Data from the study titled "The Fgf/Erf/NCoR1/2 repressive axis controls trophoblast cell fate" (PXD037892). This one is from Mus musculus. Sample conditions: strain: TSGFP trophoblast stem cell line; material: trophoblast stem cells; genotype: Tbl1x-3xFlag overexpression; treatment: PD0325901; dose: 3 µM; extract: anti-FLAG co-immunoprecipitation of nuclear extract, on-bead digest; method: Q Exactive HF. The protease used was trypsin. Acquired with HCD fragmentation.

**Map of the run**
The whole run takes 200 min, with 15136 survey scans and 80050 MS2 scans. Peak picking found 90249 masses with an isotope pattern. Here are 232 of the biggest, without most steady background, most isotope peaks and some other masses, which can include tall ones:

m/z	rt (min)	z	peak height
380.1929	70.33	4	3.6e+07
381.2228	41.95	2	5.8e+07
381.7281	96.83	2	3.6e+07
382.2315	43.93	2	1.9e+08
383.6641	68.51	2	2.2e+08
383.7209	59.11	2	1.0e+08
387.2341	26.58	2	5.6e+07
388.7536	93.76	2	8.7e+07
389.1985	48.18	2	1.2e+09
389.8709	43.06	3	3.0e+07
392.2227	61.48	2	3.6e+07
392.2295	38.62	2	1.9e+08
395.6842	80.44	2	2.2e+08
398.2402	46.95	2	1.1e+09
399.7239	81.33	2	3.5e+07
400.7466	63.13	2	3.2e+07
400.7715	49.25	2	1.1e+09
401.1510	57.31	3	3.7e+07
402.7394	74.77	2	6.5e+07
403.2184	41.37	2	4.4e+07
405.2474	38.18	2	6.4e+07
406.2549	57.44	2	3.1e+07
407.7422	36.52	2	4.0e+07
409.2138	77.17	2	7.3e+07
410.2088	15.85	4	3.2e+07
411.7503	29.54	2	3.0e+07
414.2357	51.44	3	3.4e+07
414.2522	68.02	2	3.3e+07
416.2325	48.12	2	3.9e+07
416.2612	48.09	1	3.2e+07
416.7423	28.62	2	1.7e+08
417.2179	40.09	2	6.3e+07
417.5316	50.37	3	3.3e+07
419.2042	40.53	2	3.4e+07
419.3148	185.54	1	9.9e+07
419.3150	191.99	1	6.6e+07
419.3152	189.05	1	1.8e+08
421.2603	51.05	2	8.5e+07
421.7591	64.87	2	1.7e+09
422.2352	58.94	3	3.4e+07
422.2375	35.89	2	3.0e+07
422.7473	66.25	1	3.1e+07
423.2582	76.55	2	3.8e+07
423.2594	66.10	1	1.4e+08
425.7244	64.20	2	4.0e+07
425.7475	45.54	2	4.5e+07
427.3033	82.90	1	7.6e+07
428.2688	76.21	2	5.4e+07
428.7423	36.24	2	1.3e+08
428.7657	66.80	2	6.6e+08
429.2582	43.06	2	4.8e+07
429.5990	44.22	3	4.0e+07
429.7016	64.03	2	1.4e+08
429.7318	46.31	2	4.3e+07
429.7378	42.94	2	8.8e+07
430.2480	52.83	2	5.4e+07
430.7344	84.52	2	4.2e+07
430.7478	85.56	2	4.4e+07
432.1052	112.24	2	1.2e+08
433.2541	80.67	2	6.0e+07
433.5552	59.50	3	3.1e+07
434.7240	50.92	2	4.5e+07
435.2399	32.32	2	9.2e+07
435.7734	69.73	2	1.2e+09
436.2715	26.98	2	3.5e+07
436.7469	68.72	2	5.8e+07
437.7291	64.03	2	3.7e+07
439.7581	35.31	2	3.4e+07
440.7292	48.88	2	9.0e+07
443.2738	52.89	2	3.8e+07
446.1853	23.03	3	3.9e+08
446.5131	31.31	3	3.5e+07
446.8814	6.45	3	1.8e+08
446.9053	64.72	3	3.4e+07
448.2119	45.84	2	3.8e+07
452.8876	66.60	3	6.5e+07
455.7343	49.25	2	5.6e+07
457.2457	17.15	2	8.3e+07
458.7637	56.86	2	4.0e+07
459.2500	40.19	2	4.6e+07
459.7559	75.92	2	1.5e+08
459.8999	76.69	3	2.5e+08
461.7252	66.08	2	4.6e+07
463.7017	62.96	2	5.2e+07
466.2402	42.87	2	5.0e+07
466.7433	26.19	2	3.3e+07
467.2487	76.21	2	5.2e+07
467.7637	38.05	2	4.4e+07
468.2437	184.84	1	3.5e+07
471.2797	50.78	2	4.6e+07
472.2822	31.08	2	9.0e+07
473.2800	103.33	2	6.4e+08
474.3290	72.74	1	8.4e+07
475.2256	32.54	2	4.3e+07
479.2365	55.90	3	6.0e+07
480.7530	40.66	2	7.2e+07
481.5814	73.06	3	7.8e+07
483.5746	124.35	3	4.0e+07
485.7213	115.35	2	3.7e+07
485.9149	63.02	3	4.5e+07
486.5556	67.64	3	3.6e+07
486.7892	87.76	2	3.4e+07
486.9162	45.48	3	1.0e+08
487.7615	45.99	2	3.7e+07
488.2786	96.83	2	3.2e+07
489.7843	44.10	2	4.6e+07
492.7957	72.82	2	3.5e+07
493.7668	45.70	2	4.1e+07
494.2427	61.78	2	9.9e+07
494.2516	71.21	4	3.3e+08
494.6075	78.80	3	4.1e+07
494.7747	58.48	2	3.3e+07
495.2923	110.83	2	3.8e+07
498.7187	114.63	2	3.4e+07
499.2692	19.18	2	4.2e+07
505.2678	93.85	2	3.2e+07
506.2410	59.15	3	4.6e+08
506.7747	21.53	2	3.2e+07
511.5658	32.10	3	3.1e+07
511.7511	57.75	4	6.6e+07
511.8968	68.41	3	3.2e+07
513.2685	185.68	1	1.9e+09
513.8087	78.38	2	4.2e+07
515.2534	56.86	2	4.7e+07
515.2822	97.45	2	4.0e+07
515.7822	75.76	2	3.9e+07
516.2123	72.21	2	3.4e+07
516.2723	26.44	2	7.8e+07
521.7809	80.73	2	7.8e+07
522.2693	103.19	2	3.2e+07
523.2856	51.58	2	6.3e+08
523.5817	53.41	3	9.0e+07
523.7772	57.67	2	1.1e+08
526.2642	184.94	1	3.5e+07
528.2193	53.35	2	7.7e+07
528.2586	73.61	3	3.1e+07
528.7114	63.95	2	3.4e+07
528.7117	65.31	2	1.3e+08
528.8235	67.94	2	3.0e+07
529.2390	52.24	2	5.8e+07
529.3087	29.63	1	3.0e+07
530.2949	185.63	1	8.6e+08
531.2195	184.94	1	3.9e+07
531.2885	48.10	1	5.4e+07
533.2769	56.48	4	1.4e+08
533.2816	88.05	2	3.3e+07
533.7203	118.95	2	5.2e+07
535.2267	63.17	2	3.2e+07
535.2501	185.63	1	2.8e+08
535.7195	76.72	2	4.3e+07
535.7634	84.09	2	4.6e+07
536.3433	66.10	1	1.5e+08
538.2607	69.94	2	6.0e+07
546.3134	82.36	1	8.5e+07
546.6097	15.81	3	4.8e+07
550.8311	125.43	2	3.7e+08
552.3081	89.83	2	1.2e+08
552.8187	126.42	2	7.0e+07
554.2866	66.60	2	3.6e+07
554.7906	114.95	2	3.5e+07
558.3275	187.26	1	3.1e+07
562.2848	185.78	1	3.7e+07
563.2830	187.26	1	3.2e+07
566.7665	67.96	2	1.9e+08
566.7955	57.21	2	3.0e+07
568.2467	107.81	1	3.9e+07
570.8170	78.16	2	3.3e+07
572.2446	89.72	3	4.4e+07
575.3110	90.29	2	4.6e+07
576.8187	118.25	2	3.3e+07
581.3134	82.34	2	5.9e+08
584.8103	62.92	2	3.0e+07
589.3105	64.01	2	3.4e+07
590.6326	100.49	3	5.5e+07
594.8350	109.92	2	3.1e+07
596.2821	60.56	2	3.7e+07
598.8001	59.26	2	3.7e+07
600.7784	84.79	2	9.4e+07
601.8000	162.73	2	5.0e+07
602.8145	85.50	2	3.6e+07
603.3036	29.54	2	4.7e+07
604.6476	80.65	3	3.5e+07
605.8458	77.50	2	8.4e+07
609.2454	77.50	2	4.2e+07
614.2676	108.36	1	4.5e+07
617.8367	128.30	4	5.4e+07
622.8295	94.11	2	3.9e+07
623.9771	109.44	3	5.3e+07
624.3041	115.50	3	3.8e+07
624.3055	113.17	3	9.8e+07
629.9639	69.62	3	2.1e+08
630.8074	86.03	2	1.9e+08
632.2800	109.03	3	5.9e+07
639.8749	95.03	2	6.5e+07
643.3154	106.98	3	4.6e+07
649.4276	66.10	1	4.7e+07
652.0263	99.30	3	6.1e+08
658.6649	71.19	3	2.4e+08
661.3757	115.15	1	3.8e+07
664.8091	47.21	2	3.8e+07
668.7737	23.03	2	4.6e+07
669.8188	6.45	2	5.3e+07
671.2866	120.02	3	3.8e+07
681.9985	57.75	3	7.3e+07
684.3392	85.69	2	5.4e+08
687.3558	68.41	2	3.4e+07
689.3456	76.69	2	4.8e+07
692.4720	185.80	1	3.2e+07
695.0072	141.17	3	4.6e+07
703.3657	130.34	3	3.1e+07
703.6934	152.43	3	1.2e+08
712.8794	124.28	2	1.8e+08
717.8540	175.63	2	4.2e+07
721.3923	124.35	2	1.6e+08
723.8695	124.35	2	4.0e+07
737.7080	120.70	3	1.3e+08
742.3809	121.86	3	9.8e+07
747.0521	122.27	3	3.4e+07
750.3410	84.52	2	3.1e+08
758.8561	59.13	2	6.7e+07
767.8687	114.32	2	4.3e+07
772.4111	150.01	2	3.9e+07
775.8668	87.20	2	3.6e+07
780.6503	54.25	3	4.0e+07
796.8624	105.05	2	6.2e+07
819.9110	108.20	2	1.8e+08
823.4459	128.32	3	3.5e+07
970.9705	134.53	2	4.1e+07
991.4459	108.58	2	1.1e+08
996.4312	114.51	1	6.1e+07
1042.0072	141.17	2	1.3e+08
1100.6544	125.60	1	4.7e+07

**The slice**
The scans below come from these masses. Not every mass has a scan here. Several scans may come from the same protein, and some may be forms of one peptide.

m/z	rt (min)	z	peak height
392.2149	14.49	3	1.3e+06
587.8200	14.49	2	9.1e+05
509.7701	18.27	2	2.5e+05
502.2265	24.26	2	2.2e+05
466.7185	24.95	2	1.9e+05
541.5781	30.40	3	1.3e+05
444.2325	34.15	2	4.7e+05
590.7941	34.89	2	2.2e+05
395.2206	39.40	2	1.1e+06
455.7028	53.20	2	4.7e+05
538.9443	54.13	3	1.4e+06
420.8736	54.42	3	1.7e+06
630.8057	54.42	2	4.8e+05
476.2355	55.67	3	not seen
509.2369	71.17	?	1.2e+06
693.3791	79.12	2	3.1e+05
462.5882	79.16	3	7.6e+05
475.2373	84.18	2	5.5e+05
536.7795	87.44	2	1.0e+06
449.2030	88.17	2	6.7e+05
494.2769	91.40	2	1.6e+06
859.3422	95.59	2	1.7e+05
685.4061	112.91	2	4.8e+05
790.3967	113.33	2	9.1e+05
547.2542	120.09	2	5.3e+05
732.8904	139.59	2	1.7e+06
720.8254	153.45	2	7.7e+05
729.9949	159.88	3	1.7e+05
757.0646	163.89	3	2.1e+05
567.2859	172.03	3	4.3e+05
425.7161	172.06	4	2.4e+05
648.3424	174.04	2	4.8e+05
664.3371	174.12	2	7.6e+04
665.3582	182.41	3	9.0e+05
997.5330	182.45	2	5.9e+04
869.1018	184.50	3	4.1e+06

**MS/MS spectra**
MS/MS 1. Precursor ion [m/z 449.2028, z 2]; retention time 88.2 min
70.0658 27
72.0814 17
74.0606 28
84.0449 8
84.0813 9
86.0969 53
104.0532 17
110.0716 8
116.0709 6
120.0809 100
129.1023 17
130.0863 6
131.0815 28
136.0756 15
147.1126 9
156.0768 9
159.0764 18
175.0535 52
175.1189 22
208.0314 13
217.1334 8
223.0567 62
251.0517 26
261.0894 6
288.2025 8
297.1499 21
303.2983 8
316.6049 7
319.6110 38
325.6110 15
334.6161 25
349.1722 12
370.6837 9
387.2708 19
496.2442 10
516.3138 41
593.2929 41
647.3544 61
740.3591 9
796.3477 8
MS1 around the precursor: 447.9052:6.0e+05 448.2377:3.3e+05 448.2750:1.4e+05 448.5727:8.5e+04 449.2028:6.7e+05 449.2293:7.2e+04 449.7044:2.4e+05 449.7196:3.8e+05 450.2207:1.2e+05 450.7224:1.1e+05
What each peak is: 175.1189 is y1; 288.2025 is y2; 387.2708 is y3; 516.3138 is y4; 647.3544 is y5; 796.3477 is y6; 251.0517 is b2; 74.0606 is a1; 223.0567 is a2; 261.0894 is internal ME; 72.0814 is immonium V; 84.0449 is immonium E-H2O; 86.0969 is immonium L/I; 104.0532 is immonium M
Best match: TC[+45.9877]MEVLR
Reliability: high
Source protein: Kinesin-like protein KIF23 (Kif23, E9Q5G3)

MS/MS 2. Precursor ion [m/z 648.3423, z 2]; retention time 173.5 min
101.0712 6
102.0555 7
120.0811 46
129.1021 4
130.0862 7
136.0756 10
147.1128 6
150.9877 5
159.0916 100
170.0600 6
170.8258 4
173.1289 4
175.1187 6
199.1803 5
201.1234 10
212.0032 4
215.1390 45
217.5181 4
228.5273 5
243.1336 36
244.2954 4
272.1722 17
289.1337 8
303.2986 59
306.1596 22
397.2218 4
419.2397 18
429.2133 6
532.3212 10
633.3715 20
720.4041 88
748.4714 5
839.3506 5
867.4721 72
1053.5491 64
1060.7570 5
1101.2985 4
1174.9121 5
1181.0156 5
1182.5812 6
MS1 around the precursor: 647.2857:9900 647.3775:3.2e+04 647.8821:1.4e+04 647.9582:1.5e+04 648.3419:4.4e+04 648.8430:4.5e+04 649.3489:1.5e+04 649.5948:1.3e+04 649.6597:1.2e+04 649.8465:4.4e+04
What each peak is: 175.1187 is y1; 272.1722 is y2; 419.2397 is y3; 532.3212 is y4; 633.3715 is y5; 720.4041 is y6; 867.4721 is y7; 1053.5491 is y8; 243.1336 is b2; 429.2133 is b3; 215.1390 is a2; 102.0555 is immonium E; 120.0811 is immonium F; 159.0916 is immonium W
Best match: LEWFSTLFPR
Reliability: high
Source protein: Pre-mRNA-splicing factor 38B (Prpf38b, Q80SY5)

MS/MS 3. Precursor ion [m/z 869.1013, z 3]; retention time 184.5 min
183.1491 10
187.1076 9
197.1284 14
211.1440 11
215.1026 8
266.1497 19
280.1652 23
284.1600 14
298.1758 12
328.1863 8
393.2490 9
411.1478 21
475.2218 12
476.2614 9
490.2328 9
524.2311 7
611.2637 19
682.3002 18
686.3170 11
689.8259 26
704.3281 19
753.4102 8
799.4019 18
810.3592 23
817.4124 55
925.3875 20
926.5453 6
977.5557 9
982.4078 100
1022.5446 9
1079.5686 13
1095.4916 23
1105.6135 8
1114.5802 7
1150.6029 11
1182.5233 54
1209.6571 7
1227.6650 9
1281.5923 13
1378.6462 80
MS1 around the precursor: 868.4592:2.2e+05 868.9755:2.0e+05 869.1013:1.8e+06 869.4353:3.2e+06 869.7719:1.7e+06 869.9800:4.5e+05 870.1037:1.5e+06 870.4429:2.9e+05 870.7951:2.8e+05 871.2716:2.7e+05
What each peak is: 411.1478 is y3; 524.2311 is y4; 611.2637 is y5; 682.3002 is y6; 810.3592 is y7; 925.3875 is y8; 982.4078 is y9; 1095.4916 is y10; 1182.5233 is y11; 1281.5923 is y12; 1378.6462 is y13; 689.8259 is y13++; 328.1863 is a3; 183.1491 is internal PL-CO; 187.1076 is internal VS; 197.1284 is internal PV; 211.1440 is internal PL; 266.1497 is internal PVS-H2O; 280.1652 is internal PLS-H2O; 284.1600 is internal PVS; 298.1758 is internal PLS
Best match: [+42.0106]-DVVMTQTPLSLPVSLGDQASISC[+45.9877]R
Reliability: fairly high
Source protein: Ig kappa chain V-II region 26-10 (P01631)

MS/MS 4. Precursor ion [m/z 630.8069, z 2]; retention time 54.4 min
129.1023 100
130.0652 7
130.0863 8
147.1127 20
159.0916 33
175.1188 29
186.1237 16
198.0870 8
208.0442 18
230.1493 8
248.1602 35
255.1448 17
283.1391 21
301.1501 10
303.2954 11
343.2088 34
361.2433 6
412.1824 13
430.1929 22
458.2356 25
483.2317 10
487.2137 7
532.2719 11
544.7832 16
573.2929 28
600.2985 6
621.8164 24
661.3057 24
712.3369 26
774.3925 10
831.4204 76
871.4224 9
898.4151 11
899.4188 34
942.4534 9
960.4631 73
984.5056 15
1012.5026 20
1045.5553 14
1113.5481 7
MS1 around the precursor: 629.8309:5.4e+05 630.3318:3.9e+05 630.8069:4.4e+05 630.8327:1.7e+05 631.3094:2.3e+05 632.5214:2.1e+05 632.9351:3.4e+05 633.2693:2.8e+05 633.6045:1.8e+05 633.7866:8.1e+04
What each peak is: 175.1188 is y1; 532.2719 is y4; 774.3925 is y6; 831.4204 is y7; 960.4631 is y8; 544.7832 is y9++; 573.2929 is y10++; 301.1501 is b3; 430.1929 is b4; 487.2137 is b5; 600.2985 is b6; 942.4534 is y8-H2O; 283.1391 is b3-H2O; 412.1824 is b4-H2O; 186.1237 is internal GK
Best match: DGKEGIEEIDR
Reliability: high
Source protein: Pre-mRNA-splicing factor 38B (Prpf38b, Q80SY5)

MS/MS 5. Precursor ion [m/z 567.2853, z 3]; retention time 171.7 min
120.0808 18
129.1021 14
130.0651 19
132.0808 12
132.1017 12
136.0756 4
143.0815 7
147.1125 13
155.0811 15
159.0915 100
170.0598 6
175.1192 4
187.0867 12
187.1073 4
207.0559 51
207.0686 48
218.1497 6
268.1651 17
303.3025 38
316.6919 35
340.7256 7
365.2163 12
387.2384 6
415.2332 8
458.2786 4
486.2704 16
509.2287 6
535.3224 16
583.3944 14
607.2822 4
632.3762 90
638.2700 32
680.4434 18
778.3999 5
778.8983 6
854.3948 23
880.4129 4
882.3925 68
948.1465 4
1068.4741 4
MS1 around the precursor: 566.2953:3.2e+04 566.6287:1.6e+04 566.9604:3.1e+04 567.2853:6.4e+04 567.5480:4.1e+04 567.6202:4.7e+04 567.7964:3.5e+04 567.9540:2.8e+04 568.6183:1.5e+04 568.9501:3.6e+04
What each peak is: 147.1125 is y1; 218.1497 is y2; 365.2163 is y3; 535.3224 is y5; 268.1651 is y5++; 632.3762 is y6; 316.6919 is y6++; 143.0815 is b2; 638.2700 is b7; 882.3925 is b9; 1068.4741 is b10; 129.1021 is y1-H2O; 854.3948 is a9; 155.0811 is internal PG; 187.1073 is internal VS; 415.2332 is internal PGLF; 486.2704 is internal PGLFA; 120.0808 is immonium F; 159.0915 is immonium W
Best match: AAGVSVEPFWPGLFAK with an aluminium ion in place of three protons (+23.958 Da); the site is not settled
Reliability: fairly high
Source protein: Large ribosomal subunit protein P1 (Rplp1, P47955)

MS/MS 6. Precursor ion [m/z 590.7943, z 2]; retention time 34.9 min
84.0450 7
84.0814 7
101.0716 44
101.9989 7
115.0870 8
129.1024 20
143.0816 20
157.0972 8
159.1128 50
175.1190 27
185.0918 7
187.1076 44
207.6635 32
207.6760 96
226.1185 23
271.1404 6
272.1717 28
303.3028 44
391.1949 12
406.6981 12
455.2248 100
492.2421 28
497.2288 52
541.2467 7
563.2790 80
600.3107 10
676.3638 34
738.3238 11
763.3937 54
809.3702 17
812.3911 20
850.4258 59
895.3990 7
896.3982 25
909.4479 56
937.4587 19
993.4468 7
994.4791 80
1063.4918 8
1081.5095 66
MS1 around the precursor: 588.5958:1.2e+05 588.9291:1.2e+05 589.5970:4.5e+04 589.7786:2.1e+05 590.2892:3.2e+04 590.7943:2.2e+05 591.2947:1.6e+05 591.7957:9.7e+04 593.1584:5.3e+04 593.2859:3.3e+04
What each peak is: 175.1190 is y1; 391.1949 is y3; 492.2421 is y4; 563.2790 is y5; 676.3638 is y6; 763.3937 is y7; 850.4258 is y8; 937.4587 is y9; 994.4791 is y10; 1081.5095 is y11; 187.1076 is b2; 1063.4918 is y11-H2O; 226.1185 is b3-H2O; 159.1128 is a2; 84.0450 is immonium E-H2O
Best match: VSGSSSLATSER
Reliability: high
Source protein: mRNA decay activator protein ZFP36L3 (Zfp36l3, Q5ISE2)

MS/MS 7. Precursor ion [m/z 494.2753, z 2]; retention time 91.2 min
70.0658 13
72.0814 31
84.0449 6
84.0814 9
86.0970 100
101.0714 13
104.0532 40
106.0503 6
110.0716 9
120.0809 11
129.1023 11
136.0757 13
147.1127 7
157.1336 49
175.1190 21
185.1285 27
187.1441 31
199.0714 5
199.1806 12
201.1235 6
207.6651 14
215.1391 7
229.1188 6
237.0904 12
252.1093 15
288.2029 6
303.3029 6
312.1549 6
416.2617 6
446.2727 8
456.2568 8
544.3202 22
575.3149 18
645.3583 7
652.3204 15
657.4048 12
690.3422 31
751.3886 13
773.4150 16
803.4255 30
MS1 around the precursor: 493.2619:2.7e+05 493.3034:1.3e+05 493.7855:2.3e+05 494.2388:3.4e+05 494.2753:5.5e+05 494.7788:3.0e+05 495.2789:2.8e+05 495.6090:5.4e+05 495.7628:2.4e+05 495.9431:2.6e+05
What each peak is: 175.1190 is y1; 446.2727 is y4; 575.3149 is y5; 690.3422 is y6; 803.4255 is y7; 185.1285 is b2; 157.1336 is a2; 201.1235 is internal SL; 229.1188 is internal LD; 84.0449 is immonium E-H2O; 86.0970 is immonium L/I
Best match: ALLDESLAR
Reliability: high
Source protein: Integrator complex subunit 12 (Ints12, Q9D168)

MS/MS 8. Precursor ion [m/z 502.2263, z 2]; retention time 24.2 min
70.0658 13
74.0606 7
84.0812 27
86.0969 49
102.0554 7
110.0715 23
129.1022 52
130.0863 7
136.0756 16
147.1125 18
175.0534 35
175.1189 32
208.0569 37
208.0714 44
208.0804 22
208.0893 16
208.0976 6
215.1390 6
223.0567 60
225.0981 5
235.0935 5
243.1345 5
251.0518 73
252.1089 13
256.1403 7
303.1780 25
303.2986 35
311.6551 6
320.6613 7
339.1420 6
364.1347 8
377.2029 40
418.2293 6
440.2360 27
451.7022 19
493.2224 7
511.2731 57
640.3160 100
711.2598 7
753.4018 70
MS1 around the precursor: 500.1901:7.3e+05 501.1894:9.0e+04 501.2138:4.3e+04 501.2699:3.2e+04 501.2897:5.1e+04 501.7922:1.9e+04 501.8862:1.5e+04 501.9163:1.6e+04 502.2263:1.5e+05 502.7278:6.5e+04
What each peak is: 175.1189 is y1; 303.1780 is y2; 440.2360 is y3; 511.2731 is y4; 256.1403 is y4++; 640.3160 is y5; 320.6613 is y5++; 753.4018 is y6; 377.2029 is y6++; 451.7022 is y7++; 251.0518 is b2; 364.1347 is b3; 311.6551 is y5-H2O++; 74.0606 is a1; 223.0567 is a2; 493.2224 is prec-H2O++; 215.1390 is internal IE-CO; 243.1345 is internal IE; 86.0969 is immonium L/I; 102.0554 is immonium E; 110.0715 is immonium H
Best match: TC[+45.9877]IEAHQR
Reliability: high
Source protein: E3 ubiquitin-protein ligase TRIM33 (Trim33, Q99PP7)

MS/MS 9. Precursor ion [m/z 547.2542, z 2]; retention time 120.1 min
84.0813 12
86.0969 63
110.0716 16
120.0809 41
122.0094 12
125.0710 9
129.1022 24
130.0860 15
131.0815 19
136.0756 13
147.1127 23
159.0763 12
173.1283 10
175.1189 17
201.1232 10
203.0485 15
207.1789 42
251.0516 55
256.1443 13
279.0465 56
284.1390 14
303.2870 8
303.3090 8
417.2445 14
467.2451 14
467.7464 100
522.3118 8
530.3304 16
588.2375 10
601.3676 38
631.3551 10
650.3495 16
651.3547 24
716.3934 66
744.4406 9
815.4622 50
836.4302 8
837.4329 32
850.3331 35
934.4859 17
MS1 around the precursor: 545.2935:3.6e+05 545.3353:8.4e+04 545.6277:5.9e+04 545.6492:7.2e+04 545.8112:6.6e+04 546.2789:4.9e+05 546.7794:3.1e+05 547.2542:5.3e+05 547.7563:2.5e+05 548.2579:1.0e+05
What each peak is: 175.1189 is y1; 417.2445 is y3; 530.3304 is y4; 601.3676 is y5; 716.3934 is y6; 815.4622 is y7; 279.0465 is b2; 122.0094 is a1; 251.0516 is a2; 86.0969 is immonium L/I
Best match: C[+45.9877]EVDALLER
Reliability: high
Source protein: Kinesin-like protein KIF23 (Kif23, E9Q5G3)

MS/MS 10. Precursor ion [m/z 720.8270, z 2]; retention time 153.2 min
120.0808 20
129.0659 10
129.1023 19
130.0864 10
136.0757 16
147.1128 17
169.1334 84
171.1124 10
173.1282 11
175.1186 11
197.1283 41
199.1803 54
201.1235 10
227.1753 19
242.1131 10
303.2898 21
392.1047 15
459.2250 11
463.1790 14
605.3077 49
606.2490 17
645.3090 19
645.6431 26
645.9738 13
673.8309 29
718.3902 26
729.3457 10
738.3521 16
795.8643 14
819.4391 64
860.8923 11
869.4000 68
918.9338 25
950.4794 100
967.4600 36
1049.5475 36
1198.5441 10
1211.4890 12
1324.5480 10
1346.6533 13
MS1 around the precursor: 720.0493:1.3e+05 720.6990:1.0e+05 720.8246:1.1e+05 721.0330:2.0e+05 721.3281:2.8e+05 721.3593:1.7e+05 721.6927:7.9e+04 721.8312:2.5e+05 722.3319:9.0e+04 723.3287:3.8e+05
What each peak is: 175.1186 is y1; 605.3077 is y5; 718.3902 is y6; 819.4391 is y7; 950.4794 is y8; 1049.5475 is y9; 1198.5441 is y10; 129.0659 is b2; 392.1047 is b5
Best match: AGGGC[+45.9877]VMTIGEMLR
Reliability: high
Source protein: Pre-mRNA-splicing factor 38B (Prpf38b, Q80SY5)

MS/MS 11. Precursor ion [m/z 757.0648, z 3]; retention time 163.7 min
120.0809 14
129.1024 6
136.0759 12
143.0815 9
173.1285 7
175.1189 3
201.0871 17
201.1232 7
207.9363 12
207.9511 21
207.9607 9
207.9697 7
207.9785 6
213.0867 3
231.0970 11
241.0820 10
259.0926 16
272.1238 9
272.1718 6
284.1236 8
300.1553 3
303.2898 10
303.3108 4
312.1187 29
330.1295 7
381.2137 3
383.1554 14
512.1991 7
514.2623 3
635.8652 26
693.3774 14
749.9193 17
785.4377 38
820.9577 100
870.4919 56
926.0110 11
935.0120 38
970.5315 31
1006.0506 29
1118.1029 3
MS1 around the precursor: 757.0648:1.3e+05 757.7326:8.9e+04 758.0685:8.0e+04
What each peak is: 175.1189 is y1; 272.1718 is y2; 635.8652 is y12++; 693.3774 is y13++; 749.9193 is y14++; 785.4377 is y15++; 820.9577 is y16++; 870.4919 is y17++; 935.0120 is y18++; 970.5315 is y19++; 1006.0506 is y20++; 259.0926 is b2; 330.1295 is b3; 926.0110 is y18-H2O++; 241.0820 is b2-H2O; 312.1187 is b3-H2O; 383.1554 is b4-H2O; 512.1991 is b5-H2O; 231.0970 is a2; 143.0815 is internal AA; 173.1285 is internal IS-CO; 201.0871 is internal EA; 201.1232 is internal IS; 272.1238 is internal EAA; 300.1553 is internal AEV
Best match: EEAAEVAALDVANIISSTGRPR
Reliability: high
Source protein: HIRA-interacting protein 3 (Hirip3, Q8BLH7)

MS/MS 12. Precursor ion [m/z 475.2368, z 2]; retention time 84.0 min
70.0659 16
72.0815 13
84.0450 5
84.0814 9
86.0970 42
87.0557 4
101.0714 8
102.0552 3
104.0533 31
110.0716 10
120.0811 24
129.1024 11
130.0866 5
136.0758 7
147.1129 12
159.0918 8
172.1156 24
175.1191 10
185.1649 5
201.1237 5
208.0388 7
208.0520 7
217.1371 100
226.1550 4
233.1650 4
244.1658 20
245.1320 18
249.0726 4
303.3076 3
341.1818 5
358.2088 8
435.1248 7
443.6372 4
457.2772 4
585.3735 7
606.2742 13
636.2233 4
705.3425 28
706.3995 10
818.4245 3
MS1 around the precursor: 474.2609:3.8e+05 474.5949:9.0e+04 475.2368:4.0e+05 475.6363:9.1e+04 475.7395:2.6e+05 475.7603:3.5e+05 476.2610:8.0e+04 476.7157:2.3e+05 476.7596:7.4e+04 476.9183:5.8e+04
What each peak is: 147.1129 is y1; 244.1658 is y2; 358.2088 is y3; 457.2772 is y4; 606.2742 is y5; 705.3425 is y6; 818.4245 is y7; 245.1320 is b2; 129.1024 is y1-H2O; 130.0866 is y1-NH3; 226.1550 is y2-H2O; 341.1818 is y3-NH3; 217.1371 is a2; 249.0726 is internal VC[+45.9877]; 70.0659 is immonium P; 72.0815 is immonium V; 84.0814 is immonium K-NH3; 86.0970 is immonium L/I; 87.0557 is immonium N; 104.0533 is immonium M
Best match: MIVC[+45.9877]VNPK
Reliability: high
Source protein: Kinesin-like protein KIF23 (Kif23, E9Q5G3)

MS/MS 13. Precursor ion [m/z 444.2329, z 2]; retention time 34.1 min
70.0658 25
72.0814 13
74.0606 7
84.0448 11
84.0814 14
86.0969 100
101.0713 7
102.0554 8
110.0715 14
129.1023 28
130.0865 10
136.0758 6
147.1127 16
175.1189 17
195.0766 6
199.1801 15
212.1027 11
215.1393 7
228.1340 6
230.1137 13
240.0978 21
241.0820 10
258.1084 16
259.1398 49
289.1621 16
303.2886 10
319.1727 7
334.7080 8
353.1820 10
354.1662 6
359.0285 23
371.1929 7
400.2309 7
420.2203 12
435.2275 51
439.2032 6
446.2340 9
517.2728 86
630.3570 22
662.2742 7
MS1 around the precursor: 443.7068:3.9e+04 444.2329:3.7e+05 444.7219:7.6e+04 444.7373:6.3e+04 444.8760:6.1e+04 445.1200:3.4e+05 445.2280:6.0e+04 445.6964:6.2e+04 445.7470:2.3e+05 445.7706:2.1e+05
What each peak is: 175.1189 is y1; 319.1727 is y3; 420.2203 is y4; 517.2728 is y5; 259.1398 is y5++; 630.3570 is y6; 258.1084 is b2; 371.1929 is b3; 240.0978 is b2-H2O; 241.0820 is b2-NH3; 353.1820 is b3-H2O; 354.1662 is b3-NH3; 101.0713 is a1; 230.1137 is a2; 435.2275 is prec-H2O++; 70.0658 is immonium P; 74.0606 is immonium T; 84.0448 is immonium E-H2O; 86.0969 is immonium L/I; 102.0554 is immonium E
Best match: QELPTGSR
Reliability: high
Source protein: Kinesin-like protein KIF23 (Kif23, E9Q5G3)

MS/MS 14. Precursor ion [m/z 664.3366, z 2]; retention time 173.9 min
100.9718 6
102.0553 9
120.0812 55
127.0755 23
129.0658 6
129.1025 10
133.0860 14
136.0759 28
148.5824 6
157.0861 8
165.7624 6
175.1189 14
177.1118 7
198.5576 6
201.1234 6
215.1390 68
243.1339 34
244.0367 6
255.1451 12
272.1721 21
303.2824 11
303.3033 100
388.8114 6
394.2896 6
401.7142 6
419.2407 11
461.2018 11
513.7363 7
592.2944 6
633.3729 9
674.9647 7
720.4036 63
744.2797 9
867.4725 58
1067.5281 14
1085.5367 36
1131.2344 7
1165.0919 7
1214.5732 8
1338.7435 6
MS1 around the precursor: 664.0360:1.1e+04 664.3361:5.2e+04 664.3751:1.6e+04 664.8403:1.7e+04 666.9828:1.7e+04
Against scan 2, this peptide measures about 31.99 Da heavier. The peaks in common include scan 2's b2, y1, y2, y3, y5, y6 and y7. Shifted by that mass: that scan's b3 to 461.2018, y8 to 1085.5367.
What each peak is: 175.1189 is y1; 272.1721 is y2; 419.2407 is y3; 633.3729 is y5; 720.4036 is y6; 867.4725 is y7; 1085.5367 is y8; 1214.5732 is y9; 243.1339 is b2; 461.2018 is b3; 255.1451 is y2-NH3; 1067.5281 is y8-H2O; 215.1390 is a2; 102.0553 is immonium E; 120.0812 is immonium F
Best match: LEW[+31.9898]FSTLFPR
Reliability: fairly high
Source protein: Pre-mRNA-splicing factor 38B (Prpf38b, Q80SY5)

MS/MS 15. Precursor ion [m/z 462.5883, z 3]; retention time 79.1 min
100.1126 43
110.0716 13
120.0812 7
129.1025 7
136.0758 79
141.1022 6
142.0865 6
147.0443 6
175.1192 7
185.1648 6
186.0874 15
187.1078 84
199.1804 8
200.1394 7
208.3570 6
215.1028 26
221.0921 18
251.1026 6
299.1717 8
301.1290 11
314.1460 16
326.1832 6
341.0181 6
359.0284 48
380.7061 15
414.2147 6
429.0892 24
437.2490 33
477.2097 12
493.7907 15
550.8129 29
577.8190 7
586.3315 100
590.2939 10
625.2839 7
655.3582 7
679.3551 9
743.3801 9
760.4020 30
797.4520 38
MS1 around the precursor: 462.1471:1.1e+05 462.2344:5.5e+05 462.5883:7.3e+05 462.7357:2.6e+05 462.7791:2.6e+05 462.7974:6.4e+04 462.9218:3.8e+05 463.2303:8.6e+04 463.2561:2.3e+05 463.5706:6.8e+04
What each peak is: 175.1192 is y1; 760.4020 is y7; 380.7061 is y7++; 437.2490 is y8++; 493.7907 is y9++; 550.8129 is y10++; 215.1028 is b2; 655.3582 is y6-H2O; 743.3801 is y7-NH3; 577.8190 is y11-NH3++; 187.1078 is a2; 186.0874 is internal AN; 299.1717 is internal ANI
Best match: DVANIISSTGRPR
Reliability: fairly high
Source protein: HIRA-interacting protein 3 (Hirip3, Q8BLH7)

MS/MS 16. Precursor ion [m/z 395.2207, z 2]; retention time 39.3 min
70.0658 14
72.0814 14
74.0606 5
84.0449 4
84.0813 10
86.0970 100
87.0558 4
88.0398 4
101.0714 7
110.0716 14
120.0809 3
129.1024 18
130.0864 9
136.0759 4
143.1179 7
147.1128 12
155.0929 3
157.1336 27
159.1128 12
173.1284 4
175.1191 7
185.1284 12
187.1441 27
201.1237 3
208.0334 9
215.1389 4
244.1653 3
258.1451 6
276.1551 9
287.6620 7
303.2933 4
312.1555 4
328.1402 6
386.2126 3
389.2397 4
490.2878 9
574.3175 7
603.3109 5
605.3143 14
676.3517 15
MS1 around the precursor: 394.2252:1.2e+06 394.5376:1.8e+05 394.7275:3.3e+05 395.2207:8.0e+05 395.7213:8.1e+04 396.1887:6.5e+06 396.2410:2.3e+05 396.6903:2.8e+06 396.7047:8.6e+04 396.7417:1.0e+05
What each peak is: 147.1128 is y1; 276.1551 is y2; 389.2397 is y3; 490.2878 is y4; 605.3143 is y5; 676.3517 is y6; 185.1284 is b2; 129.1024 is y1-H2O; 130.0864 is y1-NH3; 258.1451 is y2-H2O; 157.1336 is a2; 386.2126 is prec-H2O++; 187.1441 is internal TL-CO; 215.1389 is internal TL; 74.0606 is immonium T; 84.0449 is immonium E-H2O; 84.0813 is immonium K-NH3; 86.0970 is immonium L/I; 88.0398 is immonium D
Best match: LADTLEK
Reliability: high
Source protein: Kinesin-like protein KIF23 (Kif23, E9Q5G3)

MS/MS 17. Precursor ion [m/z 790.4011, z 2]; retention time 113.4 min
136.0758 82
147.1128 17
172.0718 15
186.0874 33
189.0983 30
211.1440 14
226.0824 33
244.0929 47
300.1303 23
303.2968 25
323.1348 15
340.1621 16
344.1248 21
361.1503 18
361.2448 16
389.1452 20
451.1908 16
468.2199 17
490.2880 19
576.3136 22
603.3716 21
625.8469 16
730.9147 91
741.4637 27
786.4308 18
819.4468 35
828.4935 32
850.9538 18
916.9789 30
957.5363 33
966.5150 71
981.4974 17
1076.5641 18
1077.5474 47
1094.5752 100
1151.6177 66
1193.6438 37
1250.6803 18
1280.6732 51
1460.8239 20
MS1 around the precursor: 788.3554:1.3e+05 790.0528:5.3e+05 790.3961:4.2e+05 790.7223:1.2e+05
What each peak is: 147.1128 is y1; 361.2448 is y3; 490.2880 is y4; 603.3716 is y5; 819.4468 is y7; 966.5150 is y8; 1094.5752 is y9; 1193.6438 is y10; 1280.6732 is y11; 172.0718 is b3; 300.1303 is b4; 1076.5641 is y9-H2O; 1077.5474 is y9-NH3; 468.2199 is b6-H2O
Best match: GGGQSVQFTDIETLK
Reliability: high
Source protein: Kinesin-like protein KIF23 (Kif23, E9Q5G3)

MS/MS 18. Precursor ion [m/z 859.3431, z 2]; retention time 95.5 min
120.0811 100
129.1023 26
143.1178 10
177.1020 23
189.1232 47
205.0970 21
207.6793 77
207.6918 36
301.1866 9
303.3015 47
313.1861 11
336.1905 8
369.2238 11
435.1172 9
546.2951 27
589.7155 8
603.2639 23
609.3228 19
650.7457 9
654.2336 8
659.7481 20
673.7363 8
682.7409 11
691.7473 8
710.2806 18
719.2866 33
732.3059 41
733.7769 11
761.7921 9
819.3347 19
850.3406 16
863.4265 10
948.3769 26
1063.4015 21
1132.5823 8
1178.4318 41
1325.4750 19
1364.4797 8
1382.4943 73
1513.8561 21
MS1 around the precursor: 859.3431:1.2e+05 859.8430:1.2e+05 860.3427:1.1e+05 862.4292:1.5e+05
What each peak is: 189.1232 is y2; 336.1905 is y3; 603.2639 is b5; 732.3059 is b6; 819.3347 is b7; 948.3769 is b8; 1063.4015 is b9; 1178.4318 is b10; 589.7155 is b10++; 1325.4750 is b11; 1382.4943 is b12; 691.7473 is b12++; 654.2336 is b11-H2O++; 1364.4797 is b12-H2O; 682.7409 is b12-H2O++; 850.3406 is prec-H2O++; 177.1020 is internal GF-CO; 205.0970 is internal GF; 435.1172 is internal DDM[+15.9949]G; 120.0811 is immonium F
Best match: KEESEESEDDM[+15.9949]GFGL
Reliability: high
Source protein: Large ribosomal subunit protein P1 (Rplp1, P47955)

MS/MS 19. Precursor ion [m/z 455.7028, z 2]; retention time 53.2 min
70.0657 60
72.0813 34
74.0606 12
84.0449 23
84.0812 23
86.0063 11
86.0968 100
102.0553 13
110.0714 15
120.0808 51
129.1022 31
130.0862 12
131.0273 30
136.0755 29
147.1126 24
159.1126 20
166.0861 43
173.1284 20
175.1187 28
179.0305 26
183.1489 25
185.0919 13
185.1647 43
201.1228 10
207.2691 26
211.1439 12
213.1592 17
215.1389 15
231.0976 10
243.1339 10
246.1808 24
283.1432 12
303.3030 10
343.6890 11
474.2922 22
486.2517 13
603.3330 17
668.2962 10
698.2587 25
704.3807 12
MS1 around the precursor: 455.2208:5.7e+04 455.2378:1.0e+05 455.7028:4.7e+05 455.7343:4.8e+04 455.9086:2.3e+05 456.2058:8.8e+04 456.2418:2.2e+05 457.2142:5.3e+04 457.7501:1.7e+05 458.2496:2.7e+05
What each peak is: 147.1126 is y1; 246.1808 is y2; 474.2922 is y4; 603.3330 is y5; 704.3807 is y6; 129.1022 is y1-H2O; 130.0862 is y1-NH3; 343.6890 is y6-H2O++; 179.0305 is a2; 72.0813 is immonium V; 74.0606 is immonium T; 84.0449 is immonium E-H2O; 84.0812 is immonium K-NH3; 102.0553 is immonium E
Best match: GC[+45.9877]TEVEVK
Reliability: high
Source protein: Kinesin-like protein KIF23 (Kif23, E9Q5G3)

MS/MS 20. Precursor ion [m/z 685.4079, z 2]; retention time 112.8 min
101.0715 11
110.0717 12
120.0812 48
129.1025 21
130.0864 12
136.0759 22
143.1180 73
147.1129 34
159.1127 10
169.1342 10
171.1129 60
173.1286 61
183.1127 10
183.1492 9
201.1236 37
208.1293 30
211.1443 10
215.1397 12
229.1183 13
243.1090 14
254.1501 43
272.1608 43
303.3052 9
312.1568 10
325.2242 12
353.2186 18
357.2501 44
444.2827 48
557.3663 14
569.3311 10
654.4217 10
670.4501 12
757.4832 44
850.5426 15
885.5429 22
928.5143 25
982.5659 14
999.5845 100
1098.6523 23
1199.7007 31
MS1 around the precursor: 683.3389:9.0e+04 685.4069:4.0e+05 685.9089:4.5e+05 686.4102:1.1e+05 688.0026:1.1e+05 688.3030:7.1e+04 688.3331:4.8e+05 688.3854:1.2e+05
What each peak is: 147.1129 is y1; 357.2501 is y3; 444.2827 is y4; 557.3663 is y5; 670.4501 is y6; 757.4832 is y7; 885.5429 is y8; 999.5845 is y9; 1098.6523 is y10; 1199.7007 is y11; 171.1129 is b2; 272.1608 is b3; 129.1025 is y1-H2O; 130.0864 is y1-NH3; 982.5659 is y9-NH3; 254.1501 is b3-H2O; 353.2186 is b4-H2O; 143.1180 is a2; 173.1286 is internal VT-CO; 183.1127 is internal VT-H2O; 183.1492 is internal PL-CO; 201.1236 is internal VT; 211.1443 is internal PL; 243.1090 is internal NQ; 101.0715 is immonium Q
Best match: AVTVNQSLLSPLK
Reliability: high
Source protein: Keratin, type II cytoskeletal 8 (Krt8, P11679) (or a close relative)

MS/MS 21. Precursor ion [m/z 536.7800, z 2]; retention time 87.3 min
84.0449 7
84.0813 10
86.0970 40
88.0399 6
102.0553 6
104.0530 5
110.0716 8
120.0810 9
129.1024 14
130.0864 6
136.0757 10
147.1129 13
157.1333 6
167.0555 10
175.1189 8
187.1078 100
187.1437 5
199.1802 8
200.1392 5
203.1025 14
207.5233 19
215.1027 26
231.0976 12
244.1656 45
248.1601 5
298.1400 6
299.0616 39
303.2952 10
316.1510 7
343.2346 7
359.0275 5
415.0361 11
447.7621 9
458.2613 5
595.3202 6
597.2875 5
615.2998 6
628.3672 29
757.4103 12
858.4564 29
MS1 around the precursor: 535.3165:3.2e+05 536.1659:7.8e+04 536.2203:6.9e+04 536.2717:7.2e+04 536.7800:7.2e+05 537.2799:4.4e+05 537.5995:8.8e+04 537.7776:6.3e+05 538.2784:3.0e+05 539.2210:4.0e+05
What each peak is: 147.1129 is y1; 244.1656 is y2; 343.2346 is y3; 458.2613 is y4; 628.3672 is y6; 757.4103 is y7; 858.4564 is y8; 215.1027 is b2; 316.1510 is b3; 615.2998 is b6; 129.1024 is y1-H2O; 130.0864 is y1-NH3; 298.1400 is b3-H2O; 597.2875 is b6-H2O; 88.0399 is a1; 187.1078 is a2; 203.1025 is internal TE-CO; 231.0976 is internal TE; 84.0449 is immonium E-H2O; 84.0813 is immonium K-NH3; 86.0970 is immonium L/I; 102.0553 is immonium E
Best match: DVTEGIDVPK
Reliability: high
Source protein: Integrator complex subunit 12 (Ints12, Q9D168)

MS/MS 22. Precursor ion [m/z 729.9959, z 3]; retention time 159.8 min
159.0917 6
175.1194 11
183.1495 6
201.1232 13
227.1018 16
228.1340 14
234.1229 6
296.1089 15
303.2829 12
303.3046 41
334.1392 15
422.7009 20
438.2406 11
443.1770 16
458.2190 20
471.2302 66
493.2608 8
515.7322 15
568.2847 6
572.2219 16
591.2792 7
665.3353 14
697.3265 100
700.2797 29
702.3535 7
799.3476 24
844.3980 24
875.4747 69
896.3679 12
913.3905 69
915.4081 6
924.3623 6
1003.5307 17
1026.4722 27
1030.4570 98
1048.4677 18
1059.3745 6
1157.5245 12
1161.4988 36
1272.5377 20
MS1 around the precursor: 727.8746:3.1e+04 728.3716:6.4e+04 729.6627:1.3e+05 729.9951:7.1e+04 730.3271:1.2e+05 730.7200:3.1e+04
What each peak is: 296.1089 is y2; 443.1770 is y3; 572.2219 is y4; 700.2797 is y5; 799.3476 is y6; 913.3905 is y7; 1026.4722 is y8; 1157.5245 is y9; 1272.5377 is y10; 471.2302 is b4; 568.2847 is b5; 697.3265 is b6; 844.3980 is b7; 422.7009 is b7++; 458.2190 is b8++; 1030.4570 is b9; 515.7322 is b9++; 1161.4988 is b10; 896.3679 is y7-NH3; 227.1018 is internal PE; 228.1340 is internal IN; 334.1392 is internal FAD
Best match: RQADPEFADMINVQEFC[+45.9877]K at M+1
Reliability: high
Source protein: Kinesin-like protein KIF23 (Kif23, E9Q5G3)

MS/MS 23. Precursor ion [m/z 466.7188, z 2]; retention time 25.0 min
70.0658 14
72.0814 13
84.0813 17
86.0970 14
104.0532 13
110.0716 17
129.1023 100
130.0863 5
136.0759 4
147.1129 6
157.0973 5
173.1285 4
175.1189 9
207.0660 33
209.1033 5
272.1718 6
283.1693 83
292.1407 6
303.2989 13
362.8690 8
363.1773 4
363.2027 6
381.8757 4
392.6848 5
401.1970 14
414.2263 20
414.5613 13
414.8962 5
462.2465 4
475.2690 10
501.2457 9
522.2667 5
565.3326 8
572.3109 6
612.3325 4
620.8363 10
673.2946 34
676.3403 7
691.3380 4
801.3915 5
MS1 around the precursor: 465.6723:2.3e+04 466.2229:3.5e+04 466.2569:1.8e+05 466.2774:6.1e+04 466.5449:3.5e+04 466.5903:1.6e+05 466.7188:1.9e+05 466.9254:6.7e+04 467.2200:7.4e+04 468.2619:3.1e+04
What each peak is: 175.1189 is y1; 501.2457 is y3; 673.2946 is y5; 801.3915 is y6; 401.1970 is y6++; 392.6848 is y6-NH3++; 84.0813 is immonium K-NH3; 104.0532 is immonium M; 136.0759 is immonium Y
Best match: MKGDYYR
Reliability: medium
Source protein: 14-3-3 protein zeta/delta (Ywhaz, P63101) (or a close relative), if the peptide is right

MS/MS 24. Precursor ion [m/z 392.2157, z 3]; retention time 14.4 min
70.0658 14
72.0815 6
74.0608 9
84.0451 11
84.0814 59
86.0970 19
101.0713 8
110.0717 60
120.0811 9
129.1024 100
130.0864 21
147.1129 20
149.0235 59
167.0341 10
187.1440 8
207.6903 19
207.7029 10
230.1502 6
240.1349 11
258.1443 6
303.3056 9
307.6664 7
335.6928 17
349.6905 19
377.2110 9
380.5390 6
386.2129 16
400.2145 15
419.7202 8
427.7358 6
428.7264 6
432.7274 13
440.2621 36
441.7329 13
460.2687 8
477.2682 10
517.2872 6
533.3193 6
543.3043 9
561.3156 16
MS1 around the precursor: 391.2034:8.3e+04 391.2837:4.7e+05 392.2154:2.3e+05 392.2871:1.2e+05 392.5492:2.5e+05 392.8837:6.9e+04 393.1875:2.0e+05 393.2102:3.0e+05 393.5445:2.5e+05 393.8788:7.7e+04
What each peak is: 147.1129 is y1; 74.0608 is y1++; 477.2682 is y4; 307.6664 is y5++; 460.2687 is b4; 561.3156 is b5; 349.6905 is b6++; 400.2145 is b7++; 129.1024 is y1-H2O; 130.0864 is y1-NH3; 258.1443 is y2-NH3; 120.0811 is b2-NH3++; 543.3043 is b5-H2O; 441.7329 is b8-H2O++; 533.3193 is a5; 386.2129 is prec-H2O+++; 72.0815 is immonium V; 84.0451 is immonium Q-NH3; 84.0814 is immonium K-NH3; 101.0713 is immonium Q; 110.0717 is immonium H
Best match: RVFGTHTTQK
Reliability: high
Source protein: Kinesin-like protein KIF23 (Kif23, E9Q5G3)

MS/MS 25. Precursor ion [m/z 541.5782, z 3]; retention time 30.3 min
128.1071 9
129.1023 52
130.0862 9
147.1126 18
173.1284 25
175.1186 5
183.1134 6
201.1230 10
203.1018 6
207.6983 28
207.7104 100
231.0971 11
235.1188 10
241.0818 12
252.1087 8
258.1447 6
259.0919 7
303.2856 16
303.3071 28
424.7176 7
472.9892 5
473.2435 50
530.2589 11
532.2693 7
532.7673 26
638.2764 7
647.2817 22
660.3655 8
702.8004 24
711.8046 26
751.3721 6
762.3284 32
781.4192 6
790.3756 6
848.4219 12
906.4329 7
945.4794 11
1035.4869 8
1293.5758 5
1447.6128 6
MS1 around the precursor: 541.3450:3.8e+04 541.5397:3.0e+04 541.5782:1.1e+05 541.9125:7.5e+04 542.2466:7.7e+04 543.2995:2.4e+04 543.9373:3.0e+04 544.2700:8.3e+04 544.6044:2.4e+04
What each peak is: 147.1126 is y1; 532.2693 is y4; 660.3655 is y5; 906.4329 is y7; 647.2817 is y10++; 711.8046 is y11++; 762.3284 is y12++; 201.1230 is b2; 129.1023 is y1-H2O; 130.0862 is y1-NH3; 258.1447 is y2-NH3; 638.2764 is y10-H2O++; 702.8004 is y11-H2O++; 183.1134 is b2-H2O; 173.1284 is a2
Best match: VTEEEEDMKQEQK
Reliability: high
Source protein: HIRA-interacting protein 3 (Hirip3, Q8BLH7)

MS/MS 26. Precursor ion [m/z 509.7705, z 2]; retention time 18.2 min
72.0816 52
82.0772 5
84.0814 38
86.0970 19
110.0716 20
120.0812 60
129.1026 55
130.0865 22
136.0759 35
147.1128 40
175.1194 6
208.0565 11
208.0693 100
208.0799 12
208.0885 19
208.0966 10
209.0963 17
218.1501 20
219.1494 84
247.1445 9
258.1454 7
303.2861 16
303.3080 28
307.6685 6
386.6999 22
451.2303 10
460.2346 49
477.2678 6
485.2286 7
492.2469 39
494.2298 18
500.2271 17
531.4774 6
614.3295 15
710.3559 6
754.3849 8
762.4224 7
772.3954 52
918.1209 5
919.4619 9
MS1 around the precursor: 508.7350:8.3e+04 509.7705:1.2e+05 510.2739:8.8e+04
Relative to scan 24, the neutral mass is about 156.10 Da lighter. Shared peaks include scan 24's y1, y4 and y5++.
What each peak is: 147.1128 is y1; 477.2678 is y4; 614.3295 is y5; 307.6685 is y5++; 772.3954 is y7; 386.6999 is y7++; 919.4619 is y8; 460.2346 is y8++; 247.1445 is b2; 129.1026 is y1-H2O; 130.0865 is y1-NH3; 258.1454 is y2-NH3; 754.3849 is y7-H2O; 451.2303 is y8-H2O++; 219.1494 is a2; 72.0816 is immonium V; 84.0814 is immonium K-NH3; 110.0716 is immonium H; 120.0812 is immonium F
Best match: VFGTHTTQK
Reliability: fairly high
Source protein: Kinesin-like protein KIF23 (Kif23, E9Q5G3)

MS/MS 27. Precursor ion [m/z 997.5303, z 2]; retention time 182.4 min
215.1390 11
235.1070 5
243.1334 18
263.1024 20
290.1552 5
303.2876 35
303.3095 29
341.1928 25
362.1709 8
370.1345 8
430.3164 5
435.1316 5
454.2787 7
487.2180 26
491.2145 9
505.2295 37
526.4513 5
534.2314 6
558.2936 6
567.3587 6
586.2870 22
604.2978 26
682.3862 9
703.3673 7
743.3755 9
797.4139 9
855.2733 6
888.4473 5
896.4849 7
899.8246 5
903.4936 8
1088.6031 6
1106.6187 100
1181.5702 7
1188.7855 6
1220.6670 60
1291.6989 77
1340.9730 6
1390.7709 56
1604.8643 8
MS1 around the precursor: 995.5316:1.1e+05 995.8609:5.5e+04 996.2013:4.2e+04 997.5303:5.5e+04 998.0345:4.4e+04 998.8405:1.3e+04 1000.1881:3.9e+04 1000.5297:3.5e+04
What each peak is: 341.1928 is y3; 454.2787 is y4; 567.3587 is y5; 682.3862 is y6; 797.4139 is y7; 896.4849 is y8; 1106.6187 is y10; 1220.6670 is y11; 1291.6989 is y12; 1390.7709 is y13; 1604.8643 is y15; 243.1334 is b2; 505.2295 is b4; 604.2978 is b5; 703.3673 is b6; 888.4473 is b8; 1088.6031 is y10-H2O; 487.2180 is b4-H2O; 586.2870 is b5-H2O; 215.1390 is a2; 235.1070 is internal FD-CO; 263.1024 is internal FD; 362.1709 is internal FDV
Best match: ELFDVVANPLVDDLIHGK
Reliability: high
Source protein: Kinesin-like protein KIF23 (Kif23, E9Q5G3)

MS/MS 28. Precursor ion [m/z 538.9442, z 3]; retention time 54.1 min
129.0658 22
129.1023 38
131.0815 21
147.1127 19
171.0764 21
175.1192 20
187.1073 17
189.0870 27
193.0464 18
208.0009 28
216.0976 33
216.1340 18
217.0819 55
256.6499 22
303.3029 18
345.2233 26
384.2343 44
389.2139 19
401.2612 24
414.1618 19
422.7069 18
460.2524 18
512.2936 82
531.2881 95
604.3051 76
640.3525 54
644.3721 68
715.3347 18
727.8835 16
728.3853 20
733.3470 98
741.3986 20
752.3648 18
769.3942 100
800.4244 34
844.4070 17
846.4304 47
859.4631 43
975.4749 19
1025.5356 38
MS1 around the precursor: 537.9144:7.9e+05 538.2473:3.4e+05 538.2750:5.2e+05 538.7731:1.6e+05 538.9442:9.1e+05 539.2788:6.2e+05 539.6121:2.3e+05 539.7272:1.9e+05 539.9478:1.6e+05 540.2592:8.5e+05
What each peak is: 147.1127 is y1; 389.2139 is y3; 604.3051 is y5; 733.3470 is y6; 846.4304 is y7; 975.4749 is y8; 384.2343 is b3; 512.2936 is b4; 256.6499 is b4++; 640.3525 is b5; 769.3942 is b6; 129.1023 is y1-H2O; 715.3347 is y6-H2O; 752.3648 is b6-NH3; 741.3986 is a6; 189.0870 is internal ES-CO; 216.0976 is internal SQ; 217.0819 is internal ES
Best match: RNLQQELESQNQK
Reliability: high
Source protein: Kinesin-like protein KIF23 (Kif23, E9Q5G3)

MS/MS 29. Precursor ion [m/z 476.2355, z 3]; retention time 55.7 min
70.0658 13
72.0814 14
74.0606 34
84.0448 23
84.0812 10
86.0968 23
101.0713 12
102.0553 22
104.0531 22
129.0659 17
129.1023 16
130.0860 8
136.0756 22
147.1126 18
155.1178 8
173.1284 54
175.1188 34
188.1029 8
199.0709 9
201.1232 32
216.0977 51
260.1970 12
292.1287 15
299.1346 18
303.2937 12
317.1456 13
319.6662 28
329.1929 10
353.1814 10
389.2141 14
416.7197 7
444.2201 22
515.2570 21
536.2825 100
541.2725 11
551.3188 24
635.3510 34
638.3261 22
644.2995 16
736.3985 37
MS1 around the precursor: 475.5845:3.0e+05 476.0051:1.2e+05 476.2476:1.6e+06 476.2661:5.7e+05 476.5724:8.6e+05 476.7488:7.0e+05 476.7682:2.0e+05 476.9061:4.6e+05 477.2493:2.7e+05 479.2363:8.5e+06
What each peak is: 147.1126 is y1; 74.0606 is y1++; 260.1970 is y2; 551.3188 is y4; 444.2201 is b4; 515.2570 is b5; 644.2995 is b6; 129.1023 is y1-H2O; 130.0860 is y1-NH3; 84.0448 is immonium E-H2O; 84.0812 is immonium K-NH3; 86.0968 is immonium L/I; 101.0713 is immonium Q; 102.0553 is immonium E; 104.0531 is immonium M; 136.0756 is immonium Y
Best match: SRAEAETMYQIK
Reliability: high
Source protein: Keratin, type II cytoskeletal 8 (Krt8, P11679) (or a close relative)

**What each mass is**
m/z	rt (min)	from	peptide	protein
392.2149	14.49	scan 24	RVFGTHTTQK	Kif23
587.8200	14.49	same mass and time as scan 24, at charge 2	RVFGTHTTQK	Kif23
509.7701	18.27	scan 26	VFGTHTTQK	Kif23
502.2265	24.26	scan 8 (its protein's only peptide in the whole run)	TC[+45.9877]IEAHQR	Trim33 (rests on one peptide)
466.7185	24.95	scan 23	MKGDYYR (uncertain)	Ywhaz (or a close relative), if the peptide is right
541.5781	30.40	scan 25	VTEEEEDMKQEQK	Hirip3
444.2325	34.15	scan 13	QELPTGSR	Kif23
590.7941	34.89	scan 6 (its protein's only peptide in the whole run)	VSGSSSLATSER	Zfp36l3 (rests on one peptide)
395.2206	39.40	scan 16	LADTLEK	Kif23
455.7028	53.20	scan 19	GC[+45.9877]TEVEVK	Kif23
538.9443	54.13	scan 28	RNLQQELESQNQK	Kif23
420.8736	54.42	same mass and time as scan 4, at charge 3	DGKEGIEEIDR	Prpf38b
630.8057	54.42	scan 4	DGKEGIEEIDR	Prpf38b
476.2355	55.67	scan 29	SRAEAETMYQIK	Krt8 (or a close relative)
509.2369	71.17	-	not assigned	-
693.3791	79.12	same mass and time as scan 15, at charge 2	DVANIISSTGRPR	Hirip3
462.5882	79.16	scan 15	DVANIISSTGRPR	Hirip3
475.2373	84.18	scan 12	MIVC[+45.9877]VNPK	Kif23
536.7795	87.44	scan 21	DVTEGIDVPK	Ints12
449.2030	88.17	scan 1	TC[+45.9877]MEVLR	Kif23
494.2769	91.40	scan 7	ALLDESLAR	Ints12
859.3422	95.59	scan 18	KEESEESEDDM[+15.9949]GFGL	Rplp1
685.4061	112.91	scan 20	AVTVNQSLLSPLK	Krt8 (or a close relative)
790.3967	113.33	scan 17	GGGQSVQFTDIETLK	Kif23
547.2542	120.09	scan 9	C[+45.9877]EVDALLER	Kif23
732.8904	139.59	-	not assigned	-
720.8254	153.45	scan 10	AGGGC[+45.9877]VMTIGEMLR	Prpf38b
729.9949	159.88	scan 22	RQADPEFADMINVQEFC[+45.9877]K at M+1	Kif23
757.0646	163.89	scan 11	EEAAEVAALDVANIISSTGRPR	Hirip3
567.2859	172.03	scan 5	AAGVSVEPFWPGLFAK with an aluminium ion in place of three protons (+23.958 Da) (unlocalised)	Rplp1
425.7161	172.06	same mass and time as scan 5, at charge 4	AAGVSVEPFWPGLFAK and an aluminium ion in place of three protons (+23.958 Da), position not fixed by the fragments	Rplp1
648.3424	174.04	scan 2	LEWFSTLFPR	Prpf38b
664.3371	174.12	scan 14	LEW[+31.9898]FSTLFPR	Prpf38b
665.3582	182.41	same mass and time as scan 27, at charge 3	ELFDVVANPLVDDLIHGK	Kif23
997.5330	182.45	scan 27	ELFDVVANPLVDDLIHGK	Kif23
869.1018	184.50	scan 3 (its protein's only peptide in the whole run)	[+42.0106]-DVVMTQTPLSLPVSLGDQASISC[+45.9877]R	Ig kappa chain V-II region 26-10 (P01631) (rests on one peptide)

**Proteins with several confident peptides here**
- Scans 1, 9, 12, 13, 16, 17, 19, 22, 24, 26, 27 and 28: 12 peptides of Kinesin-like protein KIF23 (Kif23, E9Q5G3). These scans cover residues 77-104, 165-173, 189-206, 264-271, 369-375, 409-416, 498-504, 588-600 and 878-900 of its 953 residues.
- Scans 2, 4, 10 and 14: 3 peptides of Pre-mRNA-splicing factor 38B (Prpf38b, Q80SY5). These scans cover residues 193-206, 212-221 and 244-254 of its 542 residues.
- Scans 5 and 18: 2 peptides of Large ribosomal subunit protein P1 (Rplp1, P47955). These scans cover residues 34-49 and 98-112 of its 114 residues.
- Scans 7 and 21: 2 peptides of Integrator complex subunit 12 (Ints12, Q9D168). These scans cover residues 33-41 and 106-115 of its 461 residues.
- Scans 11, 15 and 25: 3 peptides of HIRA-interacting protein 3 (Hirip3, Q8BLH7). These scans cover residues 166-178 and 530-551 of its 601 residues.
- Scans 20 and 29: 2 peptides of Keratin, type II cytoskeletal 8 (Krt8, P11679). These scans cover residues 71-83 and 280-291 of its 490 residues.